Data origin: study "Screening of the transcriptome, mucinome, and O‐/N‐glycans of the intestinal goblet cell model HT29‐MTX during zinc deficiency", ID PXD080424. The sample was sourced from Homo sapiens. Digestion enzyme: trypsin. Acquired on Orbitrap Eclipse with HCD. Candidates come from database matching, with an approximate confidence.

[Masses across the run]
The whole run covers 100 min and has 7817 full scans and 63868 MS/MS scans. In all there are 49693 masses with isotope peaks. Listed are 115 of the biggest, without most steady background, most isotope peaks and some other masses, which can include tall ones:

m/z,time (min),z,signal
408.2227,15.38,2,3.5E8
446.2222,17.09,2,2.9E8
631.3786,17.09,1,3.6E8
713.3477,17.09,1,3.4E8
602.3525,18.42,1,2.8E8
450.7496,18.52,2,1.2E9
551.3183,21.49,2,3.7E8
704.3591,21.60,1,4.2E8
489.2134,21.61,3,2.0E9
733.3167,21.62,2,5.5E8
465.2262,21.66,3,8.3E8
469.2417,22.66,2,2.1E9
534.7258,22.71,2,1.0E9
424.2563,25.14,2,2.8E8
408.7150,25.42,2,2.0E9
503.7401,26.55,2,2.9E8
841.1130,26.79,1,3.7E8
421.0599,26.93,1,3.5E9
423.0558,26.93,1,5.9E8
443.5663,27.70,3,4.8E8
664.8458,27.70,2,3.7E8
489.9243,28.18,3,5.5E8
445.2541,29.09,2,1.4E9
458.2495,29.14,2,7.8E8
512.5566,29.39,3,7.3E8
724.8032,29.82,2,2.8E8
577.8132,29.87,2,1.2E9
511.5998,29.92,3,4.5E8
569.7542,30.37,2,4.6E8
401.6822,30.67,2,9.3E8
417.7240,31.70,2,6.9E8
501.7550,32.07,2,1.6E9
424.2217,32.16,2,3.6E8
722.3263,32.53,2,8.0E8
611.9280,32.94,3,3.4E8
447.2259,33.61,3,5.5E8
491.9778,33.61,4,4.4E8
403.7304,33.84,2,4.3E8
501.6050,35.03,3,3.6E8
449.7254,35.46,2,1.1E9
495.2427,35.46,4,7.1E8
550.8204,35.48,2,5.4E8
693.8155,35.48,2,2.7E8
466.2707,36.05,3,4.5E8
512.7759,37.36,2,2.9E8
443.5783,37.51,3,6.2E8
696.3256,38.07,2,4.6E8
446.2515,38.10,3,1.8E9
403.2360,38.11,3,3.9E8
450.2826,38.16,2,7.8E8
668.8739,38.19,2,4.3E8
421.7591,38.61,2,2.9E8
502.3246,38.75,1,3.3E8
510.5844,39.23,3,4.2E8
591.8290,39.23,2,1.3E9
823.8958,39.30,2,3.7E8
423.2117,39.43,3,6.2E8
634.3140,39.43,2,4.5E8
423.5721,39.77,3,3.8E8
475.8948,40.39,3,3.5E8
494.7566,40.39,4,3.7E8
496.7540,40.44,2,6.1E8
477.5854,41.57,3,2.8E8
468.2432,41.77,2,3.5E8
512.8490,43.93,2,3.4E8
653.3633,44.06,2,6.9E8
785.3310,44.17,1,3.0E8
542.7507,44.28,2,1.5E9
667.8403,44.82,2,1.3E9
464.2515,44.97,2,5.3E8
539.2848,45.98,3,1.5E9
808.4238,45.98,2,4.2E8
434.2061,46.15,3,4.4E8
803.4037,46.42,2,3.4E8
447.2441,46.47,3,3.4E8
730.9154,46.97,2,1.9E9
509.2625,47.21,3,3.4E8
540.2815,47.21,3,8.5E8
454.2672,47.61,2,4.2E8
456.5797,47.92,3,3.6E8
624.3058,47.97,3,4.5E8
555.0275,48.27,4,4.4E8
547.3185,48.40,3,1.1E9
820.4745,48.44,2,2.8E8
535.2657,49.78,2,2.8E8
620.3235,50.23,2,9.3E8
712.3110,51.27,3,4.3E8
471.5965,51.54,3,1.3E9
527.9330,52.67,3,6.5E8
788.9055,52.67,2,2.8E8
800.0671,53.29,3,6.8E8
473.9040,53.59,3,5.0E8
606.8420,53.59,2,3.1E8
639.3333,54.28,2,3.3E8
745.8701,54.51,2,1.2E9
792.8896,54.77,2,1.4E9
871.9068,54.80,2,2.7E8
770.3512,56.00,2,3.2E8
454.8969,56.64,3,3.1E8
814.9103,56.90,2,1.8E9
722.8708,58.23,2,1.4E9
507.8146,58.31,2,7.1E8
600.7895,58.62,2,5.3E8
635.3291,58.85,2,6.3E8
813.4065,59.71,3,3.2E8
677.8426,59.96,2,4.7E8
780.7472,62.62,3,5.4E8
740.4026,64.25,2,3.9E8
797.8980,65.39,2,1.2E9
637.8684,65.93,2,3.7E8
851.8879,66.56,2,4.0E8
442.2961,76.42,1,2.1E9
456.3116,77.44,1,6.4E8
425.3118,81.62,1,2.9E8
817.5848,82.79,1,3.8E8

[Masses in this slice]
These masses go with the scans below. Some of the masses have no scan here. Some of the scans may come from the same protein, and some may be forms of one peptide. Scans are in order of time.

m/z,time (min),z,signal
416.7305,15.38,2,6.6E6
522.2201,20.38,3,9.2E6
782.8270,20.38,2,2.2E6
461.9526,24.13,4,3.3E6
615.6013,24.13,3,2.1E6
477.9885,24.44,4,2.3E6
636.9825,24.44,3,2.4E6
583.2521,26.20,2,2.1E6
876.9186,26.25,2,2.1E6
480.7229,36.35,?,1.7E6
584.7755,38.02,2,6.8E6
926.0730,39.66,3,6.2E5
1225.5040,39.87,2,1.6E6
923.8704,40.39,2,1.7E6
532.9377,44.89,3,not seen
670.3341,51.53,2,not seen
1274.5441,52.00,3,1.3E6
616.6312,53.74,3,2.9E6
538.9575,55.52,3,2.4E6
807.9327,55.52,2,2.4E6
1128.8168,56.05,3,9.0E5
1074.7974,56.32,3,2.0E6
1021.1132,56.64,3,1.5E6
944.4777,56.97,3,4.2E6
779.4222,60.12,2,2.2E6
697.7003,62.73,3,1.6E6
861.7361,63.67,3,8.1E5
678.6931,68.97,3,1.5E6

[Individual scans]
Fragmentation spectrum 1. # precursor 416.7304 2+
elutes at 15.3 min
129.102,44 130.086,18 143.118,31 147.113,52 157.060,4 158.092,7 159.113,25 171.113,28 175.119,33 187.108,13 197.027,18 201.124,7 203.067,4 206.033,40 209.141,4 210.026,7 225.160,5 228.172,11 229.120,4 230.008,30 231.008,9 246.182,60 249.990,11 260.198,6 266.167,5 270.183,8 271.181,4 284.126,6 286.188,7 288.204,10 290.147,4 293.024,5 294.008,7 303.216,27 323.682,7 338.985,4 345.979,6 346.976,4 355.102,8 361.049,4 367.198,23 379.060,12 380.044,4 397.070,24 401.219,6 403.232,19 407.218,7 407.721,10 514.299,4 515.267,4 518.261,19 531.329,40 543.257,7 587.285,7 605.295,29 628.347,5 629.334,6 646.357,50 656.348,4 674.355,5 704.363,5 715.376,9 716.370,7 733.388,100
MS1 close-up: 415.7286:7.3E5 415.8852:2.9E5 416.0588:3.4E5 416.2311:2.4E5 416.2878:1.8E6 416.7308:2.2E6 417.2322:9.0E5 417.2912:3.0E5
Best match: none found

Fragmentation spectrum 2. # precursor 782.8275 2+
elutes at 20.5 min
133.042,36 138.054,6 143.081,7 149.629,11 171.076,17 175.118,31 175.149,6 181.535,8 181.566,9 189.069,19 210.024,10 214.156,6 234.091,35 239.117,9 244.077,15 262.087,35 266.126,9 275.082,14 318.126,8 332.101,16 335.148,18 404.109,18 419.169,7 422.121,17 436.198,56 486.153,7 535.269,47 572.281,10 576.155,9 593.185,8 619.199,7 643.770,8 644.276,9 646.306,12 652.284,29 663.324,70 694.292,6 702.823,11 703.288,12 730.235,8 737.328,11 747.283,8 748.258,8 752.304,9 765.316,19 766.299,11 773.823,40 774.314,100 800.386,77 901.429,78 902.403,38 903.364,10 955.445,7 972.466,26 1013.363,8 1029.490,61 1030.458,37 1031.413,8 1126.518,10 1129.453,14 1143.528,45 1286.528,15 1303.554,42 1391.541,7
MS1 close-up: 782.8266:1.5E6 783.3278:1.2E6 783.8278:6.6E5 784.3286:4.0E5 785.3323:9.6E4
Best match: C[Carbamidomethyl]TC[Carbamidomethyl]NGATHQVTC[Carbamidomethyl]R [99%]
Annotated peaks:
mz,ion
175.118,y1
335.148,y2
436.198,y3
535.269,y4
663.324,y5
800.386,y6
901.429,y7
972.466,y8
1029.490,y9
1143.528,y10
572.281,y10^2+
1303.554,y11
652.284,y11^2+
702.823,y12^2+
262.087,b2
422.121,b3
593.185,b5
1129.453,b10
318.126,y2-NH3
419.169,y3-NH3
646.306,y5-NH3
955.445,y8-NH3
1126.518,y10-NH3
1286.528,y11-NH3
643.770,y11-NH3^2+
694.292,y12-NH3^2+
244.077,b2-H2O
404.109,b3-H2O
576.155,b5-NH3
1013.363,b9-NH3
133.042,a1
234.091,a2
773.823,prec-H2O^2+
774.314,prec-NH3^2+
266.126,int HQ
275.082,int C[Carbamidomethyl]N
332.101,int C[Carbamidomethyl]NG
644.276,y11-NH3^2+ iso1

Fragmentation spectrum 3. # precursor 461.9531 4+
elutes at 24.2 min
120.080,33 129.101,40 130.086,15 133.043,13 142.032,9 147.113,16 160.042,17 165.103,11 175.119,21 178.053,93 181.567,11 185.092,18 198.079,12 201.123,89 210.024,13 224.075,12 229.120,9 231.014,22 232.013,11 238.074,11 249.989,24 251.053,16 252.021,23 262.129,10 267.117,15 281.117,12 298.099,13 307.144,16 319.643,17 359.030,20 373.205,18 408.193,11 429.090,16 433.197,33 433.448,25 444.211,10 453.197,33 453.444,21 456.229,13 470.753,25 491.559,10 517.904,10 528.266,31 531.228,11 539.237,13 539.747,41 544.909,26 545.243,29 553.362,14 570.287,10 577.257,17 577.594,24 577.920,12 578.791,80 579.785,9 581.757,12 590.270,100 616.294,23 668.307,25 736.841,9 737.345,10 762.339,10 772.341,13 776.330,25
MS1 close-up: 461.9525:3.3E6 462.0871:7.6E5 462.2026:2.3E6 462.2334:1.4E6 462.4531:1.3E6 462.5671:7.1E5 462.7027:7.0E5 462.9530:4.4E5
Best match: DPC[Carbamidomethyl]HGVTC[Carbamidomethyl]RPQETC[Carbamidomethyl]K [99%]
Annotated peaks:
mz,ion
147.113,y1
307.144,y2
408.193,y3
762.339,y6
539.747,y8^2+
590.270,y9^2+
668.307,y11^2+
736.841,y12^2+
491.559,y12^3+
544.909,y13^3+
577.257,y14^3+
433.197,y14^4+
129.101,y1-H2O
130.086,y1-NH3
531.228,y8-NH3^2+
581.757,b10-H2O^2+
185.092,a2
133.043,immonium C(cam)
433.448,y14^4+ iso1
545.243,y13^3+ iso1
577.594,y14^3+ iso1
737.345,y12^2+ iso1

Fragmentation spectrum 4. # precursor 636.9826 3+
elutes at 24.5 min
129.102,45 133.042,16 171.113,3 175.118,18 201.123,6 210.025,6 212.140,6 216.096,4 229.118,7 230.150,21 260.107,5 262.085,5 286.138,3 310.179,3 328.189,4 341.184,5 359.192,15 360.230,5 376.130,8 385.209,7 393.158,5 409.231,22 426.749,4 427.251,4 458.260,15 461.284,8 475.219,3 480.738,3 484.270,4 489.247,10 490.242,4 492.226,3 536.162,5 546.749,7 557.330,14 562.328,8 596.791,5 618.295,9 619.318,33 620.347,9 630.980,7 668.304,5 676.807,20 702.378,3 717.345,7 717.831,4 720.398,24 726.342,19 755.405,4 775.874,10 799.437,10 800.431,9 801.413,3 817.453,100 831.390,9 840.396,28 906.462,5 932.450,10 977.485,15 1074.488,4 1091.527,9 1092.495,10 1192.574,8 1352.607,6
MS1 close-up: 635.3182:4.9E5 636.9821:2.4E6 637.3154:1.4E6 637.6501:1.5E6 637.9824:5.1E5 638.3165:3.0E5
Best match: TKEVVC[Carbamidomethyl]TNC[Carbamidomethyl]PTGTTGKR [99%]
Annotated peaks:
mz,ion
175.118,y1
461.284,y4
562.328,y5
310.179,y6^2+
720.398,y7
817.453,y8
409.231,y8^2+
977.485,y9
489.247,y9^2+
1091.527,y10
1192.574,y11
596.791,y11^2+
1352.607,y12
676.807,y12^2+
726.342,y13^2+
775.874,y14^2+
840.396,y15^2+
230.150,b2
359.192,b3
458.260,b4
557.330,b5
932.450,b8
546.749,b9^2+
799.437,y8-H2O
800.431,y8-NH3
480.738,y9-NH3^2+
717.831,y13-NH3^2+
831.390,y15-H2O^2+
212.140,b2-H2O
341.184,b3-H2O
630.980,prec-H2O^3+
201.123,int EV-CO
216.096,int TN
229.118,int EV
260.107,int VC[Carbamidomethyl]
262.085,int C[Carbamidomethyl]T
328.189,int EVV
376.130,int C[Carbamidomethyl]TN
536.162,int C[Carbamidomethyl]TNC[Carbamidomethyl]
133.042,immonium C(cam)

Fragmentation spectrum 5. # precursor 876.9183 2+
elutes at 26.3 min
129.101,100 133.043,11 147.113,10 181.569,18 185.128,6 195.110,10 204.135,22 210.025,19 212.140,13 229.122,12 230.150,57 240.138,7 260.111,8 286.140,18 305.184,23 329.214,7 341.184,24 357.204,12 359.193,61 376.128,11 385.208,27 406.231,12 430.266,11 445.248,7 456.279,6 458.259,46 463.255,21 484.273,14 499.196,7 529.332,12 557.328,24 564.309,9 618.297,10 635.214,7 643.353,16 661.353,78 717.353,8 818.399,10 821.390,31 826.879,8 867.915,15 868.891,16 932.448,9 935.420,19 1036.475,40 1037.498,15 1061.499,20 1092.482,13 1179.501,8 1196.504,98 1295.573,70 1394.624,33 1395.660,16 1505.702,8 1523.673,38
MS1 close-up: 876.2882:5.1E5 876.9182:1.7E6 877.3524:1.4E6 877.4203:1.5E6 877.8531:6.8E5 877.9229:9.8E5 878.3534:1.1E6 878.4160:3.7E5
Against scan 4, the neutral mass is about 156.10 Da lighter. Shared peaks include scan 4's b2, b3, b4, b5 and b8. Moved by the same mass: scan 4's y4 to 305.184 (y3 here), y5 to 406.231 (y4 here), y8 to 661.353 (y7 here), y9 to 821.390 (y8 here), y10 to 935.420 (y9 here).
Best match: TKEVVC[Carbamidomethyl]TNC[Carbamidomethyl]PTGTTGK [99%]
Annotated peaks:
mz,ion
147.113,y1
204.135,y2
305.184,y3
406.231,y4
463.255,y5
564.309,y6
661.353,y7
821.390,y8
935.420,y9
1036.475,y10
1196.504,y11
1295.573,y12
1394.624,y13
1523.673,y14
230.150,b2
359.193,b3
458.259,b4
557.328,b5
717.353,b6
818.399,b7
932.448,b8
1092.482,b9
129.101,y1-H2O
445.248,y5-H2O
643.353,y7-H2O
1505.702,y14-H2O
212.140,b2-H2O
341.184,b3-H2O
430.266,a4
529.332,a5
867.915,prec-H2O^2+
376.128,int C[Carbamidomethyl]TN
456.279,int KEVV
133.043,immonium C(cam)

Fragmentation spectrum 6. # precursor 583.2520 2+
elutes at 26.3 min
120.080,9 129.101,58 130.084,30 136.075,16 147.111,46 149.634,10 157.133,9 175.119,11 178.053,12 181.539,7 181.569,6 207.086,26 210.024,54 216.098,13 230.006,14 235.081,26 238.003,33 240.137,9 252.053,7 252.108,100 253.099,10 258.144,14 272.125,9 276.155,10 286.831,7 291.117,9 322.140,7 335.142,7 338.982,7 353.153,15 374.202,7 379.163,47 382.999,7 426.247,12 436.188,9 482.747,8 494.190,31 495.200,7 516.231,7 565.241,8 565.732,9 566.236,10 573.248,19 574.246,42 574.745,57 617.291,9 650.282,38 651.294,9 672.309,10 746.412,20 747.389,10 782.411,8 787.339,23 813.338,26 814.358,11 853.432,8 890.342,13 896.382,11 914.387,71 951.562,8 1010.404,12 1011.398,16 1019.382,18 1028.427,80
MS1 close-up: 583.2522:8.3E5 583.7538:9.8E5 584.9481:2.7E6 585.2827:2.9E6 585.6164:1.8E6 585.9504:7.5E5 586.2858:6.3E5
Best match: HNTYGVDCEK [99%]
Annotated peaks:
mz,ion
147.111,y1
276.155,y2
379.163,y3
494.190,y4
650.282,y6
813.338,y7
914.387,y8
1028.427,y9
252.108,b2
353.153,b3
573.248,b5
672.309,b6
787.339,b7
890.342,b8
1019.382,b9
129.101,y1-H2O
130.084,y1-NH3
258.144,y2-H2O
896.382,y8-H2O
1011.398,y9-NH3
235.081,b2-NH3
335.142,b3-H2O
574.246,prec-H2O^2+
574.745,prec-NH3^2+
216.098,int NT
272.125,int GVD
322.140,int TYG
136.075,immonium Y

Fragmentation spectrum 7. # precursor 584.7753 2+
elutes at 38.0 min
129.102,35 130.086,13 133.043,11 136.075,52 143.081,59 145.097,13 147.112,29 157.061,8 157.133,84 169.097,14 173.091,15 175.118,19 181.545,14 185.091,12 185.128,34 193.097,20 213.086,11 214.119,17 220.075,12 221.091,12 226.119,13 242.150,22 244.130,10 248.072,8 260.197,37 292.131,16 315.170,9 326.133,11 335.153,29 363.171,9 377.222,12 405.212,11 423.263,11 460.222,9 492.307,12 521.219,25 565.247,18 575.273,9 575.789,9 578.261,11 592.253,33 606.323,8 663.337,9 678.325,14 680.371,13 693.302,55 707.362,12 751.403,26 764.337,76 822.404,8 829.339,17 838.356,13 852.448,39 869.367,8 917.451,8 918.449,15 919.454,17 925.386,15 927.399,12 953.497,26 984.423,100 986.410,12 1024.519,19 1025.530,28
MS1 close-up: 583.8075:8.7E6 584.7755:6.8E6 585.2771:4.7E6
Best match: AIGYATAADCGR [99%]
Annotated peaks:
mz,ion
175.118,y1
335.153,y3
521.219,y5
592.253,y6
693.302,y7
764.337,y8
927.399,y9
984.423,y10
185.128,b2
242.150,b3
405.212,b4
157.133,a2
377.222,a4
143.081,int AA
145.097,int AT-CO
173.091,int AT
193.097,int GY-CO
221.091,int GY
226.119,int ATA-H2O
244.130,int ATA
292.131,int GYA
315.170,int ATAA
136.075,immonium Y

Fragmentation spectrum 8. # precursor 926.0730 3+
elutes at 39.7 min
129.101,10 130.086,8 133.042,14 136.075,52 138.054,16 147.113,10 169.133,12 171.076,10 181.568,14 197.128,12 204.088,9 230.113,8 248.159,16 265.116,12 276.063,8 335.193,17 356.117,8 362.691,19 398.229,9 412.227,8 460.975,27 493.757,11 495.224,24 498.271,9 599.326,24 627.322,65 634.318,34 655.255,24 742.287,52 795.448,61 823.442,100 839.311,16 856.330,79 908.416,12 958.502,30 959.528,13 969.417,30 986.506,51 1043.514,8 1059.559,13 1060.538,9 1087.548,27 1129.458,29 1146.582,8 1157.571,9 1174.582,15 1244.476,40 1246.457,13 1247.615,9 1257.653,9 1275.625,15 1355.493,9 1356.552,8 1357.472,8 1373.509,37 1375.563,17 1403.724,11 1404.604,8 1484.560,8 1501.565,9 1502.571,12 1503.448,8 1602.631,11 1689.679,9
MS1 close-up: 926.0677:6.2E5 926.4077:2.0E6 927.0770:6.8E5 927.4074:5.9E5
Best match: GIRGNEPVYTSTQEDC[Carbamidomethyl]INSC[Carbamidomethyl]C[Carbamidomethyl]STK [99%]
Annotated peaks:
mz,ion
147.113,y1
248.159,y2
335.193,y3
495.224,y4
655.255,y5
742.287,y6
856.330,y7
969.417,y8
1129.458,y9
1244.476,y10
1373.509,y11
1501.565,y12
1602.631,y13
1689.679,y14
498.271,b5
627.322,b6
362.691,b7^2+
823.442,b8
412.227,b8^2+
986.506,b9
493.757,b9^2+
1087.548,b10
1174.582,b11
1275.625,b12
129.101,y1-H2O
130.086,y1-NH3
839.311,y7-NH3
1355.493,y11-H2O
1484.560,y12-NH3
1157.571,b11-NH3
599.326,a6
795.448,a8
1059.559,a10
169.133,int PV-CO
197.128,int PV
230.113,int TQ
276.063,int DC[Carbamidomethyl]
133.042,immonium C(cam)
136.075,immonium Y
1502.571,y12 iso1

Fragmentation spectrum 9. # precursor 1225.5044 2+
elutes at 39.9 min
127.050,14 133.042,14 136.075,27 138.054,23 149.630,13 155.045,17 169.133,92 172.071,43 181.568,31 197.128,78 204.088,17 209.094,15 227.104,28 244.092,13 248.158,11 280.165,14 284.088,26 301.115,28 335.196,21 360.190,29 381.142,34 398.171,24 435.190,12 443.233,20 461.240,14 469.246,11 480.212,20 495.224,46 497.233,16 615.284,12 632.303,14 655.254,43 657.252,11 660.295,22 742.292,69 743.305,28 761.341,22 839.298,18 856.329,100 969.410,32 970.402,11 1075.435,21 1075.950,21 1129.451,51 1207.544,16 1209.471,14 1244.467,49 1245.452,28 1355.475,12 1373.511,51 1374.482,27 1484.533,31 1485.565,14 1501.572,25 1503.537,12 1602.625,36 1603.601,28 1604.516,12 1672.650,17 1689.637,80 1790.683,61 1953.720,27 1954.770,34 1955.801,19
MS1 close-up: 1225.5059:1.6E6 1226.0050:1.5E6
Relative to scan 8, the neutral mass is about 326.20 Da lighter. The peaks in common include that scan's y6, y7, y8, y9, y10, y11, y12 and y13. Shifted by that mass: that scan's b5 to 172.071 (b2 here), b6 to 301.115 (b3 here), b8 to 497.233 (b5 here), b9 to 660.295 (b6 here), b10 to 761.341 (b7 here).
Best match: GNEPVYTSTQEDC[Carbamidomethyl]INSC[Carbamidomethyl]C[Carbamidomethyl]STK [99%]
Annotated peaks:
mz,ion
248.158,y2
335.196,y3
495.224,y4
655.254,y5
742.292,y6
856.329,y7
969.410,y8
1129.451,y9
1244.467,y10
1373.511,y11
1501.572,y12
1602.625,y13
1689.637,y14
1790.683,y15
1075.435,y18^2+
172.071,b2
301.115,b3
398.171,b4
497.233,b5
660.295,b6
761.341,b7
1955.801,b17
839.298,y7-NH3
1484.533,y12-NH3
1672.650,y14-NH3
155.045,b2-NH3
284.088,b3-NH3
381.142,b4-NH3
480.212,b5-NH3
632.303,a6
169.133,int PV-CO
197.128,int PV
209.094,int EP-H2O
227.104,int EP
244.092,int NE
360.190,int PVY
461.240,int PVYT
133.042,immonium C(cam)
136.075,immonium Y

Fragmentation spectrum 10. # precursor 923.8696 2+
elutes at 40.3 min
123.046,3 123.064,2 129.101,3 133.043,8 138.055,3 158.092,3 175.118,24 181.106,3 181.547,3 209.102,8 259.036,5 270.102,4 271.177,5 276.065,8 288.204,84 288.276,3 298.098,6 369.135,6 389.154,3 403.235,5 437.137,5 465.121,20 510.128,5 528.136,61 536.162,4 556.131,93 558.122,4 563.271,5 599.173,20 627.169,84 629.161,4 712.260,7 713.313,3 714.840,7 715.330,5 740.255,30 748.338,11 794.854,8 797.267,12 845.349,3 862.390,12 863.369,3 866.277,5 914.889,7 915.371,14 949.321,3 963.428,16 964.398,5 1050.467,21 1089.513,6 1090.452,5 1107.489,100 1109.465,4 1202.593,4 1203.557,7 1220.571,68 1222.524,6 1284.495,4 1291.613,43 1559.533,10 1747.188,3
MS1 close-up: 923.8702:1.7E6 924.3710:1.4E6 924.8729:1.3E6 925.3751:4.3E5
Best match: none found

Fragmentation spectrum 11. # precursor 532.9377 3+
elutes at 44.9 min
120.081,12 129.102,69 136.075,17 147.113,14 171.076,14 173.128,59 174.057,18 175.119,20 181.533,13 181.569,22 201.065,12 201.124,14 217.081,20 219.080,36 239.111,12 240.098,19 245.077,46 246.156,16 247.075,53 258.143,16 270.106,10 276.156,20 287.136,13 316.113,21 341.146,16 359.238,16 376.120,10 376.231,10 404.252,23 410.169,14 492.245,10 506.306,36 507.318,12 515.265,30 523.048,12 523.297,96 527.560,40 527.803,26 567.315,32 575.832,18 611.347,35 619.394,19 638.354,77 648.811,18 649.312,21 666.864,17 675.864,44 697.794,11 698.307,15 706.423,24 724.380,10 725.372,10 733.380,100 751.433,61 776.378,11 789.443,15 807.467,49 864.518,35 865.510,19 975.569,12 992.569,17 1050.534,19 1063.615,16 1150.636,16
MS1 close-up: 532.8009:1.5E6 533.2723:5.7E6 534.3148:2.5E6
Best match: MDEASAQLLAYKEK [99%]
Annotated peaks:
mz,ion
147.113,y1
276.156,y2
404.252,y3
567.315,y4
638.354,y5
751.433,y6
864.518,y7
992.569,y8
1063.615,y9
1150.636,y10
575.832,y10^2+
611.347,y11^2+
675.864,y12^2+
733.380,y13^2+
247.075,b2
376.120,b3
129.102,y1-H2O
258.143,y2-H2O
666.864,y12-H2O^2+
724.380,y13-H2O^2+
219.080,a2
217.081,int DE-CO
245.077,int DE
287.136,int SAQ
316.113,int DEA
492.245,int AYKE
136.075,immonium Y

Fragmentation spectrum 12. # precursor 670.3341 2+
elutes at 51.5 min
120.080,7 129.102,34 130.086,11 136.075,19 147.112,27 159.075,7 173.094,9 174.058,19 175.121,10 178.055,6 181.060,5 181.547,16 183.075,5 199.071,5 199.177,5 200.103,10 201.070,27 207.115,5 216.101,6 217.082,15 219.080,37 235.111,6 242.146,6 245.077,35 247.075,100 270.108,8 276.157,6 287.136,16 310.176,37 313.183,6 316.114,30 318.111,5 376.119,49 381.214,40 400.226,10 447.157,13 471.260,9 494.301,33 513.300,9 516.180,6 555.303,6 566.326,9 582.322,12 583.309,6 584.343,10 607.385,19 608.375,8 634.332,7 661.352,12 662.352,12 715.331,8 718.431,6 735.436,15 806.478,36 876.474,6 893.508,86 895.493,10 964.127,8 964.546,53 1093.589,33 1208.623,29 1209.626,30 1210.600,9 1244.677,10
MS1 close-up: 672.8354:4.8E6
Against scan 11, this peptide measures about 257.14 Da lighter. Shared peaks include scan 11's b2, b3 and y1. Moved by the same mass: that scan's y4 to 310.176 (y2 here), y5 to 381.214 (y3 here), y6 to 494.301 (y4 here), y7 to 607.385 (y5 here), y8 to 735.436 (y6 here).
Best match: MDEASAQLLAYK [99%]
Annotated peaks:
mz,ion
147.112,y1
310.176,y2
381.214,y3
494.301,y4
607.385,y5
735.436,y6
806.478,y7
893.508,y8
964.546,y9
1093.589,y10
1208.623,y11
247.075,b2
376.119,b3
447.157,b4
129.102,y1-H2O
130.086,y1-NH3
876.474,y8-NH3
516.180,b5-H2O
219.080,a2
159.075,int AS
200.103,int AQ
217.082,int DE-CO
245.077,int DE
287.136,int SAQ
316.114,int DEA
136.075,immonium Y
1209.626,y11 iso1

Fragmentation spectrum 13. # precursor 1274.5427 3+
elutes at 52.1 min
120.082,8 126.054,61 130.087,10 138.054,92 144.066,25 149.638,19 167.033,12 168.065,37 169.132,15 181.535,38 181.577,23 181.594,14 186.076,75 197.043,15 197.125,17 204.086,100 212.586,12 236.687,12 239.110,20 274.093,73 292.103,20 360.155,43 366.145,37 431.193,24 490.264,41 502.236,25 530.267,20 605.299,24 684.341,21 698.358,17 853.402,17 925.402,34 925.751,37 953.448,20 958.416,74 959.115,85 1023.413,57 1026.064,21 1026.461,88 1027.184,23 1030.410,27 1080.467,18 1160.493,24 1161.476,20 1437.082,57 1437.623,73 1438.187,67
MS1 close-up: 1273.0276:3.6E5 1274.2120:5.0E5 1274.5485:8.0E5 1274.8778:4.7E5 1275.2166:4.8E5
Best match: unidentified

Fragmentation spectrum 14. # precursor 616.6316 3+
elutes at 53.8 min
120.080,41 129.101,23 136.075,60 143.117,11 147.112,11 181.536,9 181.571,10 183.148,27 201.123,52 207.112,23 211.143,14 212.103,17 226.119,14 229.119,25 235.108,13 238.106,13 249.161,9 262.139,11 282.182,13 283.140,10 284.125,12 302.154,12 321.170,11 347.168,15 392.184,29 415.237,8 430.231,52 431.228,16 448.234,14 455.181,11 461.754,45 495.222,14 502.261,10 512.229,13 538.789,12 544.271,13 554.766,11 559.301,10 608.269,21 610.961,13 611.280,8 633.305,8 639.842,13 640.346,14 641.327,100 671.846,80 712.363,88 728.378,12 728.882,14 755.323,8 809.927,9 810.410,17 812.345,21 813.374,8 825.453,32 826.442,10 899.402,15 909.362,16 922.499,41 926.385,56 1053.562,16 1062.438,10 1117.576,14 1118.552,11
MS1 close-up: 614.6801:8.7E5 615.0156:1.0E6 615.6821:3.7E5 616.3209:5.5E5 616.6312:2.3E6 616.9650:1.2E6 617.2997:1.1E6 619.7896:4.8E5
Best match: C[Carbamidomethyl]KDGFFGNPLAPNPADK [99%]
Annotated peaks:
mz,ion
147.112,y1
262.139,y2
430.231,y4
544.271,y5
641.327,y6
321.170,y6^2+
712.363,y7
825.453,y8
922.499,y9
461.754,y9^2+
755.323,b6
812.345,b7
926.385,b8
512.229,b9^2+
129.101,y1-H2O
909.362,b8-NH3
455.181,b8-NH3^2+
610.961,prec-NH3^3+
183.148,int PL-CO
211.143,int PL
212.103,int NP
282.182,int PLA
283.140,int APN
284.125,int PAD
495.222,int PNPAD
120.080,immonium F

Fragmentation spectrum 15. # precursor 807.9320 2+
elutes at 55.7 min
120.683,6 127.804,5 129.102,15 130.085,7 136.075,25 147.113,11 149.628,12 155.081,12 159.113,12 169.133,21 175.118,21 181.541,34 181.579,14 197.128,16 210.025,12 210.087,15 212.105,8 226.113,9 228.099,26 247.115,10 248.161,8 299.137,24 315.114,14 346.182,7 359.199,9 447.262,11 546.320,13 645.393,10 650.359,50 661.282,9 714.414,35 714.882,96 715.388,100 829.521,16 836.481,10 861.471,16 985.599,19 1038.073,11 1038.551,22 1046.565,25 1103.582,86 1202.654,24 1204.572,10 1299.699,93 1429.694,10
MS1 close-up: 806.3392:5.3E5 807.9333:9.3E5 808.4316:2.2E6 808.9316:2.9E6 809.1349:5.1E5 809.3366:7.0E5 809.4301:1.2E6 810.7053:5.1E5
Best match: SVPGC[Carbamidomethyl]EGVALVVAQTK [99%]
Annotated peaks:
mz,ion
147.113,y1
248.161,y2
447.262,y4
546.320,y5
645.393,y6
829.521,y8
985.599,y10
714.882,y14^2+
129.102,y1-H2O
130.085,y1-NH3
359.199,y3-NH3
159.113,a2
315.114,int PGC[Carbamidomethyl]
715.388,y14^2+ iso1

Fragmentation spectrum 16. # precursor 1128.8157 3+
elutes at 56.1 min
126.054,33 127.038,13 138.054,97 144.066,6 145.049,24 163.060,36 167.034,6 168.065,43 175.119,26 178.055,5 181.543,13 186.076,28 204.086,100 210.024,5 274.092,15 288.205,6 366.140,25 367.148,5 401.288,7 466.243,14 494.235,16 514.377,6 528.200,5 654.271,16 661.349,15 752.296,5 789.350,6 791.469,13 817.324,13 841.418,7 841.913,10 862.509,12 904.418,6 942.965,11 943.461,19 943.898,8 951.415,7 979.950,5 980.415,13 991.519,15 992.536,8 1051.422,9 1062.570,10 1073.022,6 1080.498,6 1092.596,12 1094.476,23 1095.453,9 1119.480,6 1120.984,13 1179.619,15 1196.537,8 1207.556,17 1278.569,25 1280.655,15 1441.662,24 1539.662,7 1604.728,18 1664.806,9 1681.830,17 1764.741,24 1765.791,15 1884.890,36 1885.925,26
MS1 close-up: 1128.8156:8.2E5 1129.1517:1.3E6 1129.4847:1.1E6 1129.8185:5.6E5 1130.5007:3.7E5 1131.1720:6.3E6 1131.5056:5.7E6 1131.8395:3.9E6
Best match: TAN[Glycan:HexNAc2Hex8]DTSTEAYNLLLR [90%]
Annotated peaks:
mz,ion
175.119,y1
288.205,y2
401.288,y3
514.377,y4
791.469,y6
862.509,y7
1092.596,y9
1179.619,y10
138.054,oxonium HexNAc fragment
144.066,oxonium HexNAc fragment
168.065,oxonium HexNAc-2H2O
186.076,oxonium HexNAc-H2O
204.086,oxonium HexNAc
366.140,oxonium HexHexNAc
528.200,oxonium Hex2HexNAc
841.418,Y0^2+
942.965,Y1^2+
1681.830,Y0
1884.890,Y1
841.913,Y0^2+ iso1
943.461,Y1^2+ iso1

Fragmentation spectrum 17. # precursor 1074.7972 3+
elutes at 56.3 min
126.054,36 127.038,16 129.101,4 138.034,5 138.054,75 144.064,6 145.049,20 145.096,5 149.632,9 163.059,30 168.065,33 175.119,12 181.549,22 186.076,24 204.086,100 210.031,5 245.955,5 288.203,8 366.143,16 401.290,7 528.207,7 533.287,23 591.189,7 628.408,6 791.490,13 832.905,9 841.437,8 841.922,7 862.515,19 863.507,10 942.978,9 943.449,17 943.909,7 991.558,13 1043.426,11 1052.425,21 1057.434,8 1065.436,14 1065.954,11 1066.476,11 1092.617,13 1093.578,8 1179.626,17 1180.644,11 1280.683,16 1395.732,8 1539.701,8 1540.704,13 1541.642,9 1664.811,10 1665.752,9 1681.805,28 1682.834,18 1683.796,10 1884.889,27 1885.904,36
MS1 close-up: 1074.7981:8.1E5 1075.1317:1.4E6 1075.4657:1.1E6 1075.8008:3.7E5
Best match: TAN[Glycan:HexNAc2Hex7]DTSTEAYNLLLR [90%]
Annotated peaks:
mz,ion
175.119,y1
288.203,y2
401.290,y3
628.408,y5
791.490,y6
862.515,y7
991.558,y8
1092.617,y9
1179.626,y10
1280.683,y11
1395.732,y12
145.096,a2
138.054,oxonium HexNAc fragment
144.064,oxonium HexNAc fragment
168.065,oxonium HexNAc-2H2O
186.076,oxonium HexNAc-H2O
204.086,oxonium HexNAc
366.143,oxonium HexHexNAc
841.437,Y0^2+
942.978,Y1^2+
1884.889,Y1
1885.904,Y1 iso1

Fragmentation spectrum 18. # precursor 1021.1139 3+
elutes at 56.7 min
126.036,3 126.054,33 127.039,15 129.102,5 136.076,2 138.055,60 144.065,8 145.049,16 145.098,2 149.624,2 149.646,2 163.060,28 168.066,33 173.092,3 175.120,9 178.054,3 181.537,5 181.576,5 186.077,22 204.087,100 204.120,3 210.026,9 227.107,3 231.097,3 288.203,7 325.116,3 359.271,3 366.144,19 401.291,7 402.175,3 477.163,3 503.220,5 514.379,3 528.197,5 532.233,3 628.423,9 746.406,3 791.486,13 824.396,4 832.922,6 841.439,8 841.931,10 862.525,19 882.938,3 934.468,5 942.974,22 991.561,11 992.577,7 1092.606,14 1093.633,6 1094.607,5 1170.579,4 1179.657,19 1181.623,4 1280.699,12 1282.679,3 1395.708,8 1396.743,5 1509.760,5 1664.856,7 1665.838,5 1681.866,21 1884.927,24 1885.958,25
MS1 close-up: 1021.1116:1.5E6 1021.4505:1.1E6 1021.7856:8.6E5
Best match: TAN[Glycan:HexNAc2Hex6]DTSTEAYNLLLR with an M+1 precursor [90%]
Annotated peaks:
mz,ion
175.120,y1
288.203,y2
401.291,y3
514.379,y4
628.423,y5
791.486,y6
862.525,y7
991.561,y8
1092.606,y9
1179.657,y10
1280.699,y11
1395.708,y12
1509.760,y13
173.092,b2
145.098,a2
138.055,oxonium HexNAc fragment
144.065,oxonium HexNAc fragment
168.066,oxonium HexNAc-2H2O
186.077,oxonium HexNAc-H2O
204.087,oxonium HexNAc
366.144,oxonium HexHexNAc
528.197,oxonium Hex2HexNAc
841.439,Y0^2+
942.974,Y1^2+
1681.866,Y0
1884.927,Y1
231.097,int TE
136.076,immonium Y

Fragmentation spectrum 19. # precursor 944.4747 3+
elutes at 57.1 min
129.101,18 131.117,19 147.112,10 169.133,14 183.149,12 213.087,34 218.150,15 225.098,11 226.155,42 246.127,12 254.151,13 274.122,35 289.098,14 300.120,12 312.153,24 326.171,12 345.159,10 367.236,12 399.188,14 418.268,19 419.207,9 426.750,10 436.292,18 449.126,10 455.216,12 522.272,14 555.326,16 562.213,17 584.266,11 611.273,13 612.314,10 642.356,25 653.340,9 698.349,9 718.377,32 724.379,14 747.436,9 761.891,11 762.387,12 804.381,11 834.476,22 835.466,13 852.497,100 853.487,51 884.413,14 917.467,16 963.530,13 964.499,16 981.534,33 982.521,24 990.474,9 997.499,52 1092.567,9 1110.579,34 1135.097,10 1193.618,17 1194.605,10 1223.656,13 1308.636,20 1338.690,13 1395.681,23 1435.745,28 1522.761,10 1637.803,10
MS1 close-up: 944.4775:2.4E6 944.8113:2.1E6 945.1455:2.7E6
Best match: EIEYVETVTSRQSEIQKFIADGC[Carbamidomethyl]K with an M+1 precursor [25%]; or TMAITPRHYLDFINHYANLFHEK [15%]
Another sequence also explains some of the peaks.
Annotated peaks, taking the likeliest candidate:
mz,ion
147.112,y1
1308.636,y11
1395.681,y12
698.349,y12^2+
762.387,y13^2+
1522.761,b13
129.101,y1-H2O

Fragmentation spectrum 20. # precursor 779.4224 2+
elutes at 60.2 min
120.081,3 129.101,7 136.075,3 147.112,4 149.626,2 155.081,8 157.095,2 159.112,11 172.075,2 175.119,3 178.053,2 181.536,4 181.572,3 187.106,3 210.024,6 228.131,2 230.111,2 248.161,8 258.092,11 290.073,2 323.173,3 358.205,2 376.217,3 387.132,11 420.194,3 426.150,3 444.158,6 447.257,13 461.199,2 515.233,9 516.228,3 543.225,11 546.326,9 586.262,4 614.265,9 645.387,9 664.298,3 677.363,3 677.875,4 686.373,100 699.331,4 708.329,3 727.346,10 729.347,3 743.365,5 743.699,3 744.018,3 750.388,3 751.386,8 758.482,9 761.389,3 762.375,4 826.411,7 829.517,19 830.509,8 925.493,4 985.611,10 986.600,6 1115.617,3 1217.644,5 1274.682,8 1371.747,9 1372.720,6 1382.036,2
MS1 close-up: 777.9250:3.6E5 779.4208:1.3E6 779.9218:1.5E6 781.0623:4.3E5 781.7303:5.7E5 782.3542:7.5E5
Relative to scan 15, the neutral mass is about 57.02 Da lighter. Recurring here: scan 15's y1, y2, y4, y5, y6, y8 and y10. Moved by the same mass, divided by the ion's charge: that scan's y14^2+ to 686.373.
Best match: SVPGCEGVALVVAQTK [99%]
Annotated peaks:
mz,ion
147.112,y1
248.161,y2
376.217,y3
447.257,y4
546.326,y5
645.387,y6
758.482,y7
829.517,y8
985.611,y10
1217.644,y12
1274.682,y13
1371.747,y14
686.373,y14^2+
187.106,b2
129.101,y1-H2O
358.205,y3-H2O
677.363,y14-H2O^2+
323.173,b4-H2O
159.112,a2
155.081,int PG
258.092,int PGC
387.132,int PGCE
444.158,int PGCEG
543.225,int PGCEGV

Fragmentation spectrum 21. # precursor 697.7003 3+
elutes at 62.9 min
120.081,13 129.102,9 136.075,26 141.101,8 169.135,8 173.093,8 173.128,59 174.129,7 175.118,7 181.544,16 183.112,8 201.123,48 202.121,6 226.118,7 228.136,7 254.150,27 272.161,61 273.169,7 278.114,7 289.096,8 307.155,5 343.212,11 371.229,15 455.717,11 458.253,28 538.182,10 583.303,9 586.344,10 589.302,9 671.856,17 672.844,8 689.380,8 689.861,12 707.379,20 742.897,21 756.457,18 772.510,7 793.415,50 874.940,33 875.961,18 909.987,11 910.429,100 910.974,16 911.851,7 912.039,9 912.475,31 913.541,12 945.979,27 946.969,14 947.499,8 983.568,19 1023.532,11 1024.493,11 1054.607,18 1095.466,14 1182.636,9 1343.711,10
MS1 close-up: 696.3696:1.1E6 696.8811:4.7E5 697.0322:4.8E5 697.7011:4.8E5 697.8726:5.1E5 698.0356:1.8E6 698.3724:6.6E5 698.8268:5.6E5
Best match: SLAAYTAAC[Carbamidomethyl]QAAGVAVKPWR [99%]
Annotated peaks:
mz,ion
175.118,y1
458.253,y3
586.344,y4
343.212,y5^2+
756.457,y6
983.568,y9
1054.607,y10
671.856,y12^2+
707.379,y13^2+
742.897,y14^2+
793.415,y15^2+
874.940,y16^2+
945.979,y18^2+
201.123,b2
272.161,b3
183.112,b2-H2O
254.150,b3-H2O
589.302,b6-H2O
173.128,a2
173.093,int TA
228.136,int AGV
289.096,int C[Carbamidomethyl]Q
136.075,immonium Y

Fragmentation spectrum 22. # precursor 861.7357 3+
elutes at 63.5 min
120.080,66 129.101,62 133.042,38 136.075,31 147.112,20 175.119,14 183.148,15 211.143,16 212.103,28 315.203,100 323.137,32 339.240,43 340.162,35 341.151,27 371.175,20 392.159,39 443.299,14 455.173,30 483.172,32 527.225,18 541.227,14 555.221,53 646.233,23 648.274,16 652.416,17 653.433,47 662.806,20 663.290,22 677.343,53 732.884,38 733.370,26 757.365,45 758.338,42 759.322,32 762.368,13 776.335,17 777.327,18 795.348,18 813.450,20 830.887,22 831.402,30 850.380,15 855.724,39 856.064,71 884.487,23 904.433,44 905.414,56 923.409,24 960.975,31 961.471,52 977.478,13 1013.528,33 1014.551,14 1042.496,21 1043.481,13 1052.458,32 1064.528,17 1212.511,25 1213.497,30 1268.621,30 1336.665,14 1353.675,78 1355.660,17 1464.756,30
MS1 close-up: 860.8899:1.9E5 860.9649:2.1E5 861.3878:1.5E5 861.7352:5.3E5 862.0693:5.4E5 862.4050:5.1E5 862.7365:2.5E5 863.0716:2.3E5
Best match: QPNC[Carbamidomethyl]YLFFC[Carbamidomethyl]PNEEAC[Carbamidomethyl]PLKPAK [99%]
Annotated peaks:
mz,ion
147.112,y1
315.203,y3
443.299,y4
653.433,y6
813.450,y7
884.487,y8
1013.528,y9
1353.675,y12
677.343,y12^2+
757.365,y13^2+
830.887,y14^2+
904.433,y15^2+
960.975,y16^2+
1042.496,y17^2+
340.162,b3
776.335,b6
923.409,b7
129.101,y1-H2O
1336.665,y12-NH3
323.137,b3-NH3
483.172,b4-NH3
646.233,b5-NH3
758.338,b6-H2O
759.322,b6-NH3
905.414,b7-H2O
1052.458,b8-H2O
1212.511,b9-H2O
1213.497,b9-NH3
855.724,prec-H2O^3+
856.064,prec-NH3^3+
183.148,int PL-CO
211.143,int PL
212.103,int PN
339.240,int PLK
371.175,int C[Carbamidomethyl]PL
455.173,int FFC[Carbamidomethyl]
541.227,int PNEEA
795.348,int PNC[Carbamidomethyl]YLF
120.080,immonium F
133.042,immonium C(cam)
136.075,immonium Y
961.471,y16^2+ iso1

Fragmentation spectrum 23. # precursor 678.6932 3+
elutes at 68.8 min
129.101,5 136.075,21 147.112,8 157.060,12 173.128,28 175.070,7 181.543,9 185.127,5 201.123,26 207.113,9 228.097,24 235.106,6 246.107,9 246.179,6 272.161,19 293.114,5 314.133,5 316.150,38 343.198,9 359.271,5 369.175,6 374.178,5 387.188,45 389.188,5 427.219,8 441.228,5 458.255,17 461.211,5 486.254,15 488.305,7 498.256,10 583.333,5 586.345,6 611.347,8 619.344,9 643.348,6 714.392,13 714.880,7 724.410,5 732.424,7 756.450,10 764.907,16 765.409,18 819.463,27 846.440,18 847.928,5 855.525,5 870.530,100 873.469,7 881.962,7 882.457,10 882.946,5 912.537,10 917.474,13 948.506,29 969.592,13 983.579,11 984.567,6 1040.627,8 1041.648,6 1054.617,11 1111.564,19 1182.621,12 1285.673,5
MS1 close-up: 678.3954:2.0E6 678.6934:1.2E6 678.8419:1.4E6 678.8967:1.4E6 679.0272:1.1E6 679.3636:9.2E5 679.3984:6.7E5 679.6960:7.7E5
Relative to scan 21, this peptide measures about 57.02 Da lighter. The peaks in common include scan 21's b2, b3, y3, y4, y6, y9 and y10. Shifted by that mass, divided by the ion's charge: that scan's y12^2+ to 643.348, y14^2+ to 714.392, y15^2+ to 764.907, y16^2+ to 846.440, y18^2+ to 917.474.
Best match: SLAAYTAACQAAGVAVKPWR [99%]
Annotated peaks:
mz,ion
458.255,y3
586.345,y4
756.450,y6
855.525,y7
912.537,y8
983.579,y9
1054.617,y10
1285.673,y12
643.348,y12^2+
714.392,y14^2+
764.907,y15^2+
846.440,y16^2+
881.962,y17^2+
917.474,y18^2+
201.123,b2
272.161,b3
343.198,b4
441.228,y3-NH3
583.333,y11-NH3^2+
173.128,a2
136.075,immonium Y
765.409,y15^2+ iso1
882.457,y17^2+ iso1

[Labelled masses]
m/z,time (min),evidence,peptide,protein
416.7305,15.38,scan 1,no label,-
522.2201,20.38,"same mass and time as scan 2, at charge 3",C[Carbamidomethyl]TC[Carbamidomethyl]NGATHQVTC[Carbamidomethyl]R,FCGBP
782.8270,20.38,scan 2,C[Carbamidomethyl]TC[Carbamidomethyl]NGATHQVTC[Carbamidomethyl]R,FCGBP
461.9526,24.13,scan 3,DPC[Carbamidomethyl]HGVTC[Carbamidomethyl]RPQETC[Carbamidomethyl]K,FCGBP
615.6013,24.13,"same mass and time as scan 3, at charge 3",DPC[Carbamidomethyl]HGVTC[Carbamidomethyl]RPQETC[Carbamidomethyl]K,FCGBP
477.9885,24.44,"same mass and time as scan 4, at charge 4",TKEVVC[Carbamidomethyl]TNC[Carbamidomethyl]PTGTTGKR,LAMC1
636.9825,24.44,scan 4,TKEVVC[Carbamidomethyl]TNC[Carbamidomethyl]PTGTTGKR,LAMC1
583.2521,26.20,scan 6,HNTYGVDCEK,LAMC1
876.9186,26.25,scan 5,TKEVVC[Carbamidomethyl]TNC[Carbamidomethyl]PTGTTGK,LAMC1
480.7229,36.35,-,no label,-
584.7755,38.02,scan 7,AIGYATAADCGR,FCGBP
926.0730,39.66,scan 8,GIRGNEPVYTSTQEDC[Carbamidomethyl]INSC[Carbamidomethyl]C[Carbamidomethyl]STK,MANSC1
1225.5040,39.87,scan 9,GNEPVYTSTQEDC[Carbamidomethyl]INSC[Carbamidomethyl]C[Carbamidomethyl]STK,MANSC1
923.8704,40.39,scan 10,no label,-
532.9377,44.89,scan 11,MDEASAQLLAYKEK,MANSC1
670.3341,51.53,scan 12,MDEASAQLLAYK,MANSC1
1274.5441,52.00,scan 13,no label,-
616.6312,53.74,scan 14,C[Carbamidomethyl]KDGFFGNPLAPNPADK,LAMC1
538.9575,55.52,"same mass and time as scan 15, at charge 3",SVPGC[Carbamidomethyl]EGVALVVAQTK,FCGBP
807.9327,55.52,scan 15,SVPGC[Carbamidomethyl]EGVALVVAQTK,FCGBP
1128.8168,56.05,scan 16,TAN[Glycan:HexNAc2Hex8]DTSTEAYNLLLR,LAMC1
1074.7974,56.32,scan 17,TAN[Glycan:HexNAc2Hex7]DTSTEAYNLLLR,LAMC1
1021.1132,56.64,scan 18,TAN[Glycan:HexNAc2Hex6]DTSTEAYNLLLR with an M+1 precursor,LAMC1
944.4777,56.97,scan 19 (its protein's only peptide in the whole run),EIEYVETVTSRQSEIQKFIADGC[Carbamidomethyl]K with an M+1 precursor (only a guess),"BAIAP2L1, if the peptide is right (rests on one peptide)"
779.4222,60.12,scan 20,SVPGCEGVALVVAQTK,FCGBP
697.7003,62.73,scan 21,SLAAYTAAC[Carbamidomethyl]QAAGVAVKPWR,FCGBP
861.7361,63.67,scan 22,QPNC[Carbamidomethyl]YLFFC[Carbamidomethyl]PNEEAC[Carbamidomethyl]PLKPAK,MANSC1
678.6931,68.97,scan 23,SLAAYTAACQAAGVAVKPWR,FCGBP

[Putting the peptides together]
- Scans 2, 3, 7, 15, 20, 21 and 23: 5 peptides of IgGFc-binding protein (FCGBP, Q9Y6R7). These scans cover residues 350-365, 423-434, 824-836, 1643-1657 and 5093-5112 of its 5405 residues.
- Scans 4, 5, 6, 14, 16, 17 and 18: 5 peptides of Laminin subunit gamma-1 (LAMC1, P11047). These scans cover residues 309-318, 787-803, 864-880 and 1203-1217 of its 1609 residues.
- Scans 8, 9, 11, 12 and 22: 5 peptides of MANSC domain-containing protein 1 (MANSC1, Q9H8J5). These scans cover residues 48-71, 92-112 and 188-201 of its 431 residues.